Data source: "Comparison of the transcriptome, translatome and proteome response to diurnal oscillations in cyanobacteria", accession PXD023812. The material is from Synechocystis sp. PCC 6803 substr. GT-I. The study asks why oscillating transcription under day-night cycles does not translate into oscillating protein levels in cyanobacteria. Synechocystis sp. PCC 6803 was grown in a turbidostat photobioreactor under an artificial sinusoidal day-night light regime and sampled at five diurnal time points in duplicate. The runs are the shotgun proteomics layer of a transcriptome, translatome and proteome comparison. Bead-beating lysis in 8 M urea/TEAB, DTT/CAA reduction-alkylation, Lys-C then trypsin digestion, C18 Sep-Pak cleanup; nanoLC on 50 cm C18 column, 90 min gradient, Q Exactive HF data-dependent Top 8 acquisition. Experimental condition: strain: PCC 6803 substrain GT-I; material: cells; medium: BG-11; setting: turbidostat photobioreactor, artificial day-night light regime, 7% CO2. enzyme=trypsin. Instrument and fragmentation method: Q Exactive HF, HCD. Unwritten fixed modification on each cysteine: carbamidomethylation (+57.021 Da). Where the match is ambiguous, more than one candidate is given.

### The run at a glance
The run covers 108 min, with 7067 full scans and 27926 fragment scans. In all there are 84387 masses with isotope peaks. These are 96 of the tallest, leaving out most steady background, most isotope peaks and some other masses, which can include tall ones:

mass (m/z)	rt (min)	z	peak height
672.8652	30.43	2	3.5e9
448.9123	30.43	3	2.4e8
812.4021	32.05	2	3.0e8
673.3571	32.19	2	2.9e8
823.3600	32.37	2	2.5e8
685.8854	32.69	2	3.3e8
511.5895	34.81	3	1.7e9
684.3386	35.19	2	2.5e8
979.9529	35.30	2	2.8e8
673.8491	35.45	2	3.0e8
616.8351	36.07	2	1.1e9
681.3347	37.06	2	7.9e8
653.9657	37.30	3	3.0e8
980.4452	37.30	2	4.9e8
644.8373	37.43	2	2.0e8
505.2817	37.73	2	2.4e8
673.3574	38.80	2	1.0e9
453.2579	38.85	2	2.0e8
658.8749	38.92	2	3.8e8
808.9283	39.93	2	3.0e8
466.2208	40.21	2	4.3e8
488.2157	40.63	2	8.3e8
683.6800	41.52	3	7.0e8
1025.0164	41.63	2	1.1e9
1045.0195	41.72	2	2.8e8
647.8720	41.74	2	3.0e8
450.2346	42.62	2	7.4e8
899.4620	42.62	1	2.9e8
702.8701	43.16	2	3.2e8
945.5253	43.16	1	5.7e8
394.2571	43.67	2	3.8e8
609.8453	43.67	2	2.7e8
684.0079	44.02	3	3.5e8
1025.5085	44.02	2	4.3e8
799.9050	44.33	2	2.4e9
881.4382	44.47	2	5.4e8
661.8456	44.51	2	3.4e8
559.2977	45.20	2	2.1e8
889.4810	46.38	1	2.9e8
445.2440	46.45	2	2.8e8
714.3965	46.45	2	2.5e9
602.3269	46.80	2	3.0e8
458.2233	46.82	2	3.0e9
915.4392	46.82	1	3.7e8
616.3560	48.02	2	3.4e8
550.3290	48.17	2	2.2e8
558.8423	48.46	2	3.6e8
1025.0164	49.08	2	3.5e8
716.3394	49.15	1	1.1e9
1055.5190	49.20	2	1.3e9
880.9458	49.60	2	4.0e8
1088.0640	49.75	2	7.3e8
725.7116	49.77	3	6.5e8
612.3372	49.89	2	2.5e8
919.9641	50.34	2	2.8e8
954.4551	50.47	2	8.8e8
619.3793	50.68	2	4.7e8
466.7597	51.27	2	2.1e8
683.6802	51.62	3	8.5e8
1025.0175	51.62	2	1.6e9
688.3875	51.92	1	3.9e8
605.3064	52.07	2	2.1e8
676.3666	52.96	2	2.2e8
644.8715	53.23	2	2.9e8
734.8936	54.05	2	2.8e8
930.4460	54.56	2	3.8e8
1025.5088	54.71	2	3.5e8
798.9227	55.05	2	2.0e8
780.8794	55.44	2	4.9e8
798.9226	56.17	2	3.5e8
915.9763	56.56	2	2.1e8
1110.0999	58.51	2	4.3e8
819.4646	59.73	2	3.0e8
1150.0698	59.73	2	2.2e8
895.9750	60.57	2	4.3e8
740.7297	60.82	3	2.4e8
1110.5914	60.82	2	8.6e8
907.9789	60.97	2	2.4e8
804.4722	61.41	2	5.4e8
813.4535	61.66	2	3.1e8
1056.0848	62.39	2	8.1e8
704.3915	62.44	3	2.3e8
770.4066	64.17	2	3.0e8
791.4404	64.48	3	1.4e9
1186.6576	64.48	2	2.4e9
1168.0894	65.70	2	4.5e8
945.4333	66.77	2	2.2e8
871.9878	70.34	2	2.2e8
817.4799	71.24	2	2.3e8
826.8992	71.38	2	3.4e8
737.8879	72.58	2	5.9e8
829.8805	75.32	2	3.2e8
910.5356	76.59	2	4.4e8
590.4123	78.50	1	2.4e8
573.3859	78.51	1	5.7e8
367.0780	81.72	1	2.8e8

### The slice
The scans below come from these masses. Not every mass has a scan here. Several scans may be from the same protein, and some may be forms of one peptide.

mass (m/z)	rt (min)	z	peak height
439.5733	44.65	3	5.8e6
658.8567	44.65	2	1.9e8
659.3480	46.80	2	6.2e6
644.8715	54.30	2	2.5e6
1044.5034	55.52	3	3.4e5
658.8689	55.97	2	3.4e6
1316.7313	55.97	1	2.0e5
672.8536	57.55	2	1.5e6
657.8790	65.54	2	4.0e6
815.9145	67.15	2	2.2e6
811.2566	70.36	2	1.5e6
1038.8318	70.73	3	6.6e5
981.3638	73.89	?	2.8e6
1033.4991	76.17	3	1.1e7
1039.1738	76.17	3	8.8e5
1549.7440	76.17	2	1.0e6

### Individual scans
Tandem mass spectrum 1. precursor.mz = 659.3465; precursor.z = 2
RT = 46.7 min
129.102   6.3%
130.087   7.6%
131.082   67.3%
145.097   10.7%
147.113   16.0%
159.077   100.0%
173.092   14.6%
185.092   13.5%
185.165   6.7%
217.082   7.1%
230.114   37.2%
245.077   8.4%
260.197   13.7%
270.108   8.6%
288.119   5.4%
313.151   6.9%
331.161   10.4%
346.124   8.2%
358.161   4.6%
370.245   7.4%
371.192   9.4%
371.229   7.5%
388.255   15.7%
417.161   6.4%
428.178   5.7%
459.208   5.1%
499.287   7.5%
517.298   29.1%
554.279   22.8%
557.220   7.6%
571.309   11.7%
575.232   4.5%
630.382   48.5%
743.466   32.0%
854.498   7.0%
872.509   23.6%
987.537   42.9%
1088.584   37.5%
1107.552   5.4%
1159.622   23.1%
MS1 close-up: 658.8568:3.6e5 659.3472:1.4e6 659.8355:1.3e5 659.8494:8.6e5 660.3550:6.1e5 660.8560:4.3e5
ID: SAATDQ(deam)ILEQLK
Conf.: 0.99
From: Large ribosomal subunit protein bL12 (rplL, P23349)
Assigned peaks:
* 159.077 = b2
* 131.082 = a2
* 630.382 = y5
* 987.537 = y8
* 1088.584 = y9
* 230.114 = b3
* 743.466 = y6
* 517.298 = y4
* 872.509 = y7
* 1159.622 = y10
* 147.113 = y1
* 388.255 = y3
* 173.092 = AT internal
* 260.197 = y2
* 571.309 = y10-18^2
* 145.097 = AT-28 internal
* 331.161 = b4
* 371.192 = LEQ internal
* 270.108 = ATD-18 internal
* 245.077 = DQ(deam) internal
* 346.124 = TDQ(deam) internal
* 130.087 = y1-17
* 557.220 = b6-18
* 499.287 = y4-18
* 371.229 = y3-17
* 370.245 = y3-18
* 217.082 = TD internal
* 854.498 = y7-18
* 313.151 = b4-18
* 417.161 = ATDQ(deam) internal
* 129.102 = y1-18
* 428.178 = b5-18
* 288.119 = ATD internal
* 459.208 = TDQ(deam)I internal
* 358.161 = DQ(deam)I internal
* 575.232 = b6

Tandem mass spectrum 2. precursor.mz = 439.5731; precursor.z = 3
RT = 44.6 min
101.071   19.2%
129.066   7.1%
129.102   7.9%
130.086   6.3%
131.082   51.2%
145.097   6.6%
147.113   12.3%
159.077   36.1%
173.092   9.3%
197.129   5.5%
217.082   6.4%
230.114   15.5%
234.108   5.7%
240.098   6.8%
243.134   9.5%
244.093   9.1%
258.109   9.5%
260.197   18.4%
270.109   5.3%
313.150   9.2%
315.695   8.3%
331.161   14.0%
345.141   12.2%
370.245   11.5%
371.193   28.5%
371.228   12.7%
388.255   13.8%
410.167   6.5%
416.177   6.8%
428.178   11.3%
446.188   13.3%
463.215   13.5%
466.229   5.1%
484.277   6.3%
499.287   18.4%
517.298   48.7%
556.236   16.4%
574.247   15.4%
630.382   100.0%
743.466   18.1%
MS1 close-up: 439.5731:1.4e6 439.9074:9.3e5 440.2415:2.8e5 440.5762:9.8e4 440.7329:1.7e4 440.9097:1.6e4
Relative to scan 1, the neutral mass is about 0.98 Da lighter. Shared peaks include that scan's b3, b4, y1, y2, y3, y4, y5 and y6. Moved by the same mass: scan 1's b6 to 574.247.
ID: SAATDQILEQLK
Conf.: 0.99
From: Large ribosomal subunit protein bL12 (rplL, P23349)
Assigned peaks:
* 630.382 = y5
* 131.082 = a2
* 517.298 = y4
* 159.077 = b2
* 371.193 = LEQ internal
* 101.071 = Q immonium
* 499.287 = y4-18
* 260.197 = y2
* 743.466 = y6
* 556.236 = b6-18
* 230.114 = b3
* 574.247 = b6
* 331.161 = b4
* 388.255 = y3
* 446.188 = b5
* 371.228 = y3-17
* 147.113 = y1
* 345.141 = TDQ internal
* 370.245 = y3-18
* 428.178 = b5-18
* 243.134 = LE internal
* 258.109 = EQ internal
* 173.092 = AT internal
* 313.150 = b4-18
* 244.093 = DQ internal
* 315.695 = y5^2
* 129.102 = y1-18
* 240.098 = EQ-18 internal
* 416.177 = ATDQ internal
* 145.097 = AT-28 internal
* 217.082 = TD internal
* 130.086 = y1-17
* 484.277 = QILE internal

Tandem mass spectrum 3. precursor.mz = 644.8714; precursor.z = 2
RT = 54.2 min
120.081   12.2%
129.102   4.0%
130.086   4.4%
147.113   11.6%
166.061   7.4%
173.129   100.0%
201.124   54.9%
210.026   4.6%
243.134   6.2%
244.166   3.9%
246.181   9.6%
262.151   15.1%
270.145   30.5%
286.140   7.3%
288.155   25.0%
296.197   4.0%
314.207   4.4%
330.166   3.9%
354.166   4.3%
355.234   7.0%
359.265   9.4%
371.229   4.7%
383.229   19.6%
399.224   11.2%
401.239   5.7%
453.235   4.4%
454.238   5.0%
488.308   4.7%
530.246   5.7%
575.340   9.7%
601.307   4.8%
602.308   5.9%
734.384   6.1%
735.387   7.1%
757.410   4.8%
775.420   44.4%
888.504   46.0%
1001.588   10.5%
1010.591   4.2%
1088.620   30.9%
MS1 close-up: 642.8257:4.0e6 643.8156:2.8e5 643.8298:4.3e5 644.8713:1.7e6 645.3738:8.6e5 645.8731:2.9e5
ID: SLSLLEASELVK
Conf.: 0.99
From: Large ribosomal subunit protein bL12 (rplL, P23349)
Assigned peaks:
* 173.129 = a2
* 201.124 = b2
* 888.504 = y8
* 775.420 = y7
* 1088.620 = y10
* 270.145 = b3-18
* 288.155 = b3
* 383.229 = b4-18
* 147.113 = y1
* 1001.588 = y9
* 575.340 = y5
* 246.181 = y2
* 359.265 = y3
* 243.134 = LE internal
* 401.239 = b4
* 757.410 = y7-18
* 488.308 = y4
* 314.207 = LSL internal
* 130.086 = y1-17
* 129.102 = y1-18
* 296.197 = LSL-18 internal
* 330.166 = SEL internal

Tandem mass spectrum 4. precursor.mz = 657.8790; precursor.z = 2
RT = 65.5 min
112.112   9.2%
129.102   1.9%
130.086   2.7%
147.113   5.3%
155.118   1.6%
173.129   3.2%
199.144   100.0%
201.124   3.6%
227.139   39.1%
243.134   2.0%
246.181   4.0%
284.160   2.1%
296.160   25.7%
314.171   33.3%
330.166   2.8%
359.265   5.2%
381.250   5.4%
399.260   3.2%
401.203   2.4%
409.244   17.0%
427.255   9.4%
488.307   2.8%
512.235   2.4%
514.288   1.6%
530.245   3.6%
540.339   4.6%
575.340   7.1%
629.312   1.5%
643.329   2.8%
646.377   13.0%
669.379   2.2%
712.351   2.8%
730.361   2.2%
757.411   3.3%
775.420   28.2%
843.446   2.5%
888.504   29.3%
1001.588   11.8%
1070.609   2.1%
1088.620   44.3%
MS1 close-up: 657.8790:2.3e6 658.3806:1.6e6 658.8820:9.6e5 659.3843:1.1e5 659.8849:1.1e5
Compared with scan 3, the neutral mass is about 26.02 Da heavier. The peaks in common include that scan's y2, y3, y4, y5, y7, y8, y9 and y10. Shifted by that mass: scan 3's b2 to 227.139, b3 to 314.171, b4 to 427.255.
ID: (+26)-SLSLLEASELVK
Conf.: 0.55
Close rivals: other 0.45
From: Large ribosomal subunit protein bL12 (rplL, P23349), if the peptide is right
Assigned peaks:
* 199.144 = a2
* 1088.620 = y10
* 227.139 = b2
* 314.171 = b3
* 888.504 = y8
* 775.420 = y7
* 296.160 = b3-18
* 409.244 = b4-18
* 646.377 = y6
* 1001.588 = y9
* 427.255 = b4
* 575.340 = y5
* 147.113 = y1
* 359.265 = y3
* 540.339 = b5
* 246.181 = y2
* 201.124 = LS internal
* 757.411 = y7-18
* 399.260 = a4
* 173.129 = LS-28 internal
* 488.307 = y4
* 330.166 = SEL internal
* 130.086 = y1-17
* 401.203 = LEAS internal
* 669.379 = b6
* 1070.609 = y10-18
* 243.134 = LE internal
* 129.102 = y1-18

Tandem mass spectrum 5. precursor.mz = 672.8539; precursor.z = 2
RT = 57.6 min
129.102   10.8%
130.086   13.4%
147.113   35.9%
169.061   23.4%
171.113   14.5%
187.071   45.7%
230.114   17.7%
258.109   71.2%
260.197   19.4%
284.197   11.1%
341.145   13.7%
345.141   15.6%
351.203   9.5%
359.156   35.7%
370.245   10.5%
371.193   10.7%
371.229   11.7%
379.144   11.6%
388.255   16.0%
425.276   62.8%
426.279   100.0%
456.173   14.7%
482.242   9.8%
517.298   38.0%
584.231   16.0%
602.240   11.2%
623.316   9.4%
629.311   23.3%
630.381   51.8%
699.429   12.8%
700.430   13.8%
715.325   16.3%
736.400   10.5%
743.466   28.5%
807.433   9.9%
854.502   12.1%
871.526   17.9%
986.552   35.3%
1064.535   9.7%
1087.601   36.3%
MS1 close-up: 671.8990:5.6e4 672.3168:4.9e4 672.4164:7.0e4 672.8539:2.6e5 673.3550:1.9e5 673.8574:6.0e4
Against scan 2, this peptide measures about 28.00 Da heavier. The peaks in common include that scan's y1, y2, y3, y4, y5 and y6. Shifted by that mass: scan 2's b2 to 187.071, b3 to 258.109, b4 to 359.156, b6 to 602.240.
ID: (fo)-SAATDQILEQLK
Conf.: 0.85
Close rivals: S(fo)AATDQILEQLK 0.05
From: Large ribosomal subunit protein bL12 (rplL, P23349)
Assigned peaks, assuming the first:
* 258.109 = b3
* 630.381 = y5
* 187.071 = b2
* 517.298 = y4
* 1087.601 = y9
* 147.113 = y1
* 359.156 = b4
* 986.552 = y8
* 743.466 = y6
* 169.061 = b2-18
* 260.197 = y2
* 871.526 = y7
* 230.114 = a3
* 715.325 = b7
* 388.255 = y3
* 584.231 = b6-18
* 345.141 = TDQ internal
* 456.173 = b5-18
* 341.145 = b4-18
* 130.086 = y1-17
* 854.502 = y7-17
* 371.229 = y3-17
* 602.240 = b6
* 129.102 = y1-18
* 371.193 = LEQ internal
* 370.245 = y3-18

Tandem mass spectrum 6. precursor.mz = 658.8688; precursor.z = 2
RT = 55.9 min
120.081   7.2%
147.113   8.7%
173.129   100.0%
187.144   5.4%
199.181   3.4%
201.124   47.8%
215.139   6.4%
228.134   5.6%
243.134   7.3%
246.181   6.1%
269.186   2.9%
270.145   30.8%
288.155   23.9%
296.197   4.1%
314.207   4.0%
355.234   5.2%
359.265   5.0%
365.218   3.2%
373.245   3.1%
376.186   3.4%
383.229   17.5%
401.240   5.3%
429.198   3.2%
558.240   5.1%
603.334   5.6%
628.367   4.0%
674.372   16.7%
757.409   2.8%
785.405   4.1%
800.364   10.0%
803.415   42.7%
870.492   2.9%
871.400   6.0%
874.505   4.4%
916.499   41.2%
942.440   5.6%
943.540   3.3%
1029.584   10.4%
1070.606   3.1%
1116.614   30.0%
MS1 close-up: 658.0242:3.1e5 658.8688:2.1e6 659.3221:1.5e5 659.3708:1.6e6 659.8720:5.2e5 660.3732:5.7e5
Relative to scan 3, the neutral mass is about 27.99 Da heavier. Recurring here: scan 3's b2, b3, b4, y1, y2 and y3. Shifted by that mass: that scan's y5 to 603.334, y7 to 803.415, y8 to 916.499, y9 to 1029.584, y10 to 1116.614.
ID: SLSLLEAS(fo)ELVK
Conf.: 0.90
From: Large ribosomal subunit protein bL12 (rplL, P23349)
Assigned peaks:
* 173.129 = a2
* 201.124 = b2
* 803.415 = y7
* 916.499 = y8
* 270.145 = b3-18
* 1116.614 = y10
* 288.155 = b3
* 383.229 = b4-18
* 674.372 = y6
* 1029.584 = y9
* 147.113 = y1
* 243.134 = LE internal
* 215.139 = LE-28 internal
* 246.181 = y2
* 603.334 = y5
* 401.240 = b4
* 359.265 = y3
* 296.197 = LSL-18 internal
* 785.405 = y7-18
* 314.207 = LSL internal
* 429.198 = LEAS(fo) internal
* 373.245 = a4

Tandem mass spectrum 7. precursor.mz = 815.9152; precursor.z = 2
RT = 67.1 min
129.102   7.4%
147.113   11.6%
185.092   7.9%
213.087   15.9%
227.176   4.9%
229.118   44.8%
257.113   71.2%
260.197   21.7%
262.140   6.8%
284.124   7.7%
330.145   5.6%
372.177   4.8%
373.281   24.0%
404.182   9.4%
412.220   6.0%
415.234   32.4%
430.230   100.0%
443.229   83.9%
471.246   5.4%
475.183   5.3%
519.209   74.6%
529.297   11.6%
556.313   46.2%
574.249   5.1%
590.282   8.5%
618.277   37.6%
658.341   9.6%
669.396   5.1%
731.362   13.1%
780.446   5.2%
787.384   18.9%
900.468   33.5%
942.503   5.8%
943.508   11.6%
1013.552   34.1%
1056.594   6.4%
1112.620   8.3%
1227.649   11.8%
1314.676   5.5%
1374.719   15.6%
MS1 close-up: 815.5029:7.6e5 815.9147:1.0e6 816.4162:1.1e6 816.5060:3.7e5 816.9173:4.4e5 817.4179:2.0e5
ID: (+26)-TEFDVILEEVPADK
Conf.: 0.85
Close rivals: other 0.15
From: Large ribosomal subunit protein bL12 (rplL, P23349)
Assigned peaks:
* 430.230 = y4
* 519.209 = b4
* 257.113 = b2
* 229.118 = a2
* 618.277 = b5
* 1013.552 = y9
* 900.468 = y8
* 787.384 = y7
* 1374.719 = y12
* 731.362 = b6
* 1227.649 = y11
* 529.297 = y5
* 147.113 = y1
* 658.341 = y6
* 404.182 = b3
* 590.282 = a5
* 1112.620 = y10
* 284.124 = PAD internal
* 129.102 = y1-18
* 262.140 = y2
* 412.220 = y4-18
* 471.246 = LEEV internal
* 227.176 = IL internal
* 372.177 = LEE internal

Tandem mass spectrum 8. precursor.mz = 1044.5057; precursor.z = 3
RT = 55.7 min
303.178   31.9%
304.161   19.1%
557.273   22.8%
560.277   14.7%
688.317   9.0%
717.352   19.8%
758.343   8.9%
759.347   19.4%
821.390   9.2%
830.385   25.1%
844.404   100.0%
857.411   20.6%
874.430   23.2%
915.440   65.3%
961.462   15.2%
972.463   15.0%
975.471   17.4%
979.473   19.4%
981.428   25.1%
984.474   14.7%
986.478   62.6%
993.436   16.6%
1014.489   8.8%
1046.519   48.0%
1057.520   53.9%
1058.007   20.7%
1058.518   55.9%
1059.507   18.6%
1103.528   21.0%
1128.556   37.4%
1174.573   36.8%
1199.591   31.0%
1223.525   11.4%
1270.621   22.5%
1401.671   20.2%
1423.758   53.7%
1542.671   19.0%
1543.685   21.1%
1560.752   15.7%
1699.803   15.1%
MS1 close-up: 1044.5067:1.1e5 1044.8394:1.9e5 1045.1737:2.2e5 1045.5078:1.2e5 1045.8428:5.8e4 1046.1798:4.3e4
ID: QIEEAFGVSAAAPVGGM(ox)VMAAAAAAPAEAAEEK
Conf.: 0.85
Close rivals: QIEEAFGVSAAAPVGGMVM(ox)AAAAAAPAEAAEEK 0.05
From: Large ribosomal subunit protein bL12 (rplL, P23349)
Assigned peaks, assuming the first:
* 844.404 = y8
* 915.440 = y9
* 986.478 = y10
* 1058.518 = y11 13C
* 1057.520 = y11
* 1128.556 = y12
* 1174.573 = b12
* 1199.591 = y13
* 874.430 = b8
* 557.273 = PVGGM(ox)V internal
* 1270.621 = y14
* 1103.528 = b11
* 857.411 = b8-17
* 1401.671 = y15
* 979.473 = y21^2
* 961.462 = b9
* 1014.489 = b10-18

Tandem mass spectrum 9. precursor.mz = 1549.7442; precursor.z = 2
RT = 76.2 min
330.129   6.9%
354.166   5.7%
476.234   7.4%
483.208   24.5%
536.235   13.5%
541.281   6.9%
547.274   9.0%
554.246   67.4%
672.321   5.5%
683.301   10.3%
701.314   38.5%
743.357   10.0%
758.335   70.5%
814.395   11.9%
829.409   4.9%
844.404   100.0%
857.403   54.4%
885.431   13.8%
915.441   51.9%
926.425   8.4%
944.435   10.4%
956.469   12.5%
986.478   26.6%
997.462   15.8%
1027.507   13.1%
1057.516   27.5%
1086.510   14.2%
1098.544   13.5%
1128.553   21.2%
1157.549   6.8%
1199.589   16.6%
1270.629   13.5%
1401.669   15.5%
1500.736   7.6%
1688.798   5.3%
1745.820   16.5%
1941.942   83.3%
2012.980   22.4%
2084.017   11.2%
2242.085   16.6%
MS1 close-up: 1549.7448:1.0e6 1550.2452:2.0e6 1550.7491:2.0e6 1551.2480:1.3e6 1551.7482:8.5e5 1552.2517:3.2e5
Against scan 8, the neutral mass is about 33.02 Da lighter. The peaks in common include that scan's y8, y9, y10, y11, y12, y13, y14 and y15.
ID: (pyro)-QIEEAFGVSAAAPVGGMVMAAAAAAPAEAAEEK
Conf.: 0.99
From: Large ribosomal subunit protein bL12 (rplL, P23349)
Assigned peaks:
* 844.404 = y8
* 1941.942 = y21
* 758.335 = b7
* 554.246 = b5
* 857.403 = b8
* 915.441 = y9
* 701.314 = b6
* 1057.516 = y11
* 986.478 = y10
* 483.208 = b4
* 2012.980 = y22
* 1128.553 = y12
* 2242.085 = y25
* 1199.589 = y13
* 1745.820 = y19
* 997.462 = b10-18
* 1401.669 = y15
* 1086.510 = b11
* 536.235 = b5-18
* 1270.629 = y14
* 2084.017 = y23
* 944.435 = b9
* 683.301 = b6-18
* 547.274 = y5
* 926.425 = b9-18
* 1500.736 = y16
* 476.234 = y4
* 330.129 = EEA internal
* 541.281 = PVGGMV internal
* 1157.549 = b12
* 354.166 = b3
* 1688.798 = y18
* 829.409 = a8

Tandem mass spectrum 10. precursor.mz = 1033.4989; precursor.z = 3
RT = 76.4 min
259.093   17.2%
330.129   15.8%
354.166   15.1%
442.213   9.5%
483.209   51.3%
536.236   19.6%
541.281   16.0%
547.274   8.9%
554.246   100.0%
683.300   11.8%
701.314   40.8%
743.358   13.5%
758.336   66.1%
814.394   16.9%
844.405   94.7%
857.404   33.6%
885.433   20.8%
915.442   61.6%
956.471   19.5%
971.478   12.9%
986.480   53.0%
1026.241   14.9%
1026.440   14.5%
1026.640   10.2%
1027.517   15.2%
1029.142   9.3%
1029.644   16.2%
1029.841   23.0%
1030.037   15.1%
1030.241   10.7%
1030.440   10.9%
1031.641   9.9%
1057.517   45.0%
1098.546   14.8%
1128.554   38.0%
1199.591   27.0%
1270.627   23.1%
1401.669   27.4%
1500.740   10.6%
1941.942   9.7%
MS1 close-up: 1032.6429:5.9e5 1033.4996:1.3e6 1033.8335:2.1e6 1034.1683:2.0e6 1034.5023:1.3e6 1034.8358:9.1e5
The same neutral mass as scan 9, at another charge and at about the same time. Shared peaks include scan 9's y10, y11, y12, y13, y14, y15, y16 and y21.
ID: (pyro)-QIEEAFGVSAAAPVGGMVMAAAAAAPAEAAEEK
Conf.: 0.99
From: Large ribosomal subunit protein bL12 (rplL, P23349)
Assigned peaks:
* 554.246 = b5
* 844.405 = y8
* 758.336 = b7
* 915.442 = y9
* 986.480 = y10
* 483.209 = b4
* 1057.517 = y11
* 701.314 = b6
* 1128.554 = y12
* 857.404 = b8
* 1401.669 = y15
* 1199.591 = y13
* 1270.627 = y14
* 536.236 = b5-18
* 259.093 = EE internal
* 541.281 = PVGGMV internal
* 330.129 = EEA internal
* 354.166 = b3
* 971.478 = y21^2
* 683.300 = b6-18
* 1500.740 = y16
* 1941.942 = y21
* 442.213 = PVGGM internal
* 547.274 = y5

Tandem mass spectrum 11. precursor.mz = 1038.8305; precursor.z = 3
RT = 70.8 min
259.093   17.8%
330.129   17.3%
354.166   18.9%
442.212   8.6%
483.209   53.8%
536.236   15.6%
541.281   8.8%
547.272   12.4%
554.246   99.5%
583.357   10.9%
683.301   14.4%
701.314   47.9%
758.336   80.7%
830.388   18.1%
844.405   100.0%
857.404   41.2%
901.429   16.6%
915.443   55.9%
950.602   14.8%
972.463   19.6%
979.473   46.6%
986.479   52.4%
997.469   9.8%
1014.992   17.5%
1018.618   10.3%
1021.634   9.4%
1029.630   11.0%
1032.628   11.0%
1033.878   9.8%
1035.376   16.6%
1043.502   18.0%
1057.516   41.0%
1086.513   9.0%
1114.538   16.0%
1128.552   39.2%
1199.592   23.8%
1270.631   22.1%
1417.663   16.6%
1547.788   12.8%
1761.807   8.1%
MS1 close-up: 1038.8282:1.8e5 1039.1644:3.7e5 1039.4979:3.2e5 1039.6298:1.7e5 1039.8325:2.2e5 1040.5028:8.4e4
Against scan 10, this peptide measures about 15.99 Da heavier. Recurring here: scan 10's y5, y8, y9, y10, y11, y12, y13 and y14. Shifted by that mass, divided by the ion's charge: scan 10's y15 to 1417.663, y21^2 to 979.473.
ID: (pyro)-QIEEAFGVSAAAPVGGMVM(ox)AAAAAAPAEAAEEK
Conf.: 0.95
From: Large ribosomal subunit protein bL12 (rplL, P23349)
Assigned peaks:
* 844.405 = y8
* 554.246 = b5
* 758.336 = b7
* 915.443 = y9
* 483.209 = b4
* 986.479 = y10
* 701.314 = b6
* 979.473 = y21^2
* 857.404 = b8
* 1057.516 = y11
* 1128.552 = y12
* 1199.592 = y13
* 1270.631 = y14
* 354.166 = b3
* 259.093 = EE internal
* 1014.992 = y22^2
* 330.129 = EEA internal
* 1417.663 = y15
* 536.236 = b5-18
* 683.301 = b6-18
* 547.272 = y5
* 997.469 = b10-18
* 1086.513 = b11
* 541.281 = PVGGMV internal
* 442.212 = PVGGM internal
* 1761.807 = y19

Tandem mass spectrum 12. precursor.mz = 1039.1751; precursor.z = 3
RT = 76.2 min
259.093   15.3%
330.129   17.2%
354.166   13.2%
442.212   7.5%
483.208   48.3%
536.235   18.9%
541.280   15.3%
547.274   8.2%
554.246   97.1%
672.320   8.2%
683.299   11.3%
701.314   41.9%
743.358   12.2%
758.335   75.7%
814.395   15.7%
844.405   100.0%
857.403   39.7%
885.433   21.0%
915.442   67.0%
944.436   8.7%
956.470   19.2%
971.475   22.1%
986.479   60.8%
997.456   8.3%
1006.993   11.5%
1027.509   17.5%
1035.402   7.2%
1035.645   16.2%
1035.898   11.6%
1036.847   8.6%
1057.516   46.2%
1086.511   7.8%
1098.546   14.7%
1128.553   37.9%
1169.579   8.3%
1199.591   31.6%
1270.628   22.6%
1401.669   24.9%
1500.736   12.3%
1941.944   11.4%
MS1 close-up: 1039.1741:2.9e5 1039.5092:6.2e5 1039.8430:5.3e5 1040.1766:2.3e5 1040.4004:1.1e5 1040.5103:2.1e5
Relative to scan 8, this peptide measures about 15.99 Da lighter. Shared peaks include scan 8's y8, y9, y10, y11, y12, y13, y14 and y15. Moved by the same mass, divided by the ion's charge: that scan's y21^2 to 971.475.
ID: QIEEAFGVSAAAPVGGMVMAAAAAAPAEAAEEK
Conf.: 0.90
From: Large ribosomal subunit protein bL12 (rplL, P23349)
Assigned peaks:
* 844.405 = y8
* 554.246 = b5-17
* 758.335 = b7-17
* 915.442 = y9
* 986.479 = y10
* 483.208 = b4-17
* 1057.516 = y11
* 701.314 = b6-17
* 857.403 = b8-17
* 1128.553 = y12
* 1199.591 = y13
* 1401.669 = y15
* 1270.628 = y14
* 971.475 = y21^2
* 330.129 = EEA internal
* 259.093 = EE internal
* 541.280 = PVGGMV internal
* 354.166 = b3-17
* 1500.736 = y16
* 1006.993 = y22^2
* 1941.944 = y21
* 944.436 = b9-17
* 547.274 = y5
* 1086.511 = b11-17
* 442.212 = PVGGM internal

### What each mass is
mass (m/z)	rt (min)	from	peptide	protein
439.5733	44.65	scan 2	SAATDQILEQLK	rplL
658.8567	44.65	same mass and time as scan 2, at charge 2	SAATDQILEQLK	rplL
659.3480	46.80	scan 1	SAATDQ(deam)ILEQLK	rplL
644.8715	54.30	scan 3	SLSLLEASELVK	rplL
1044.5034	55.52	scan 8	QIEEAFGVSAAAPVGGM(ox)VMAAAAAAPAEAAEEK (site uncertain)	rplL
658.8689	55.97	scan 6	SLSLLEAS(fo)ELVK	rplL
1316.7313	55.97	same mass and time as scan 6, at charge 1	SLSLLEAS(fo)ELVK	rplL
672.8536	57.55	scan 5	(fo)-SAATDQILEQLK (site uncertain)	rplL
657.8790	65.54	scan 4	(+26)-SLSLLEASELVK (uncertain)	rplL, if the peptide is right
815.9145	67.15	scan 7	(+26)-TEFDVILEEVPADK	rplL
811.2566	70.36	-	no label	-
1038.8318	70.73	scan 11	(pyro)-QIEEAFGVSAAAPVGGMVM(ox)AAAAAAPAEAAEEK	rplL
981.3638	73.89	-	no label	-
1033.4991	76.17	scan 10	(pyro)-QIEEAFGVSAAAPVGGMVMAAAAAAPAEAAEEK	rplL
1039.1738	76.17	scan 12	QIEEAFGVSAAAPVGGMVMAAAAAAPAEAAEEK	rplL
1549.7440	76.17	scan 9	(pyro)-QIEEAFGVSAAAPVGGMVMAAAAAAPAEAAEEK	rplL

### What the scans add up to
- Scans 1, 2, 3, 5, 6, 7, 8, 9, 10, 11 and 12: 4 peptides of Large ribosomal subunit protein bL12 (rplL, P23349). These scans cover residues 2-72 of its 128 residues. Scan 4 may belong here too.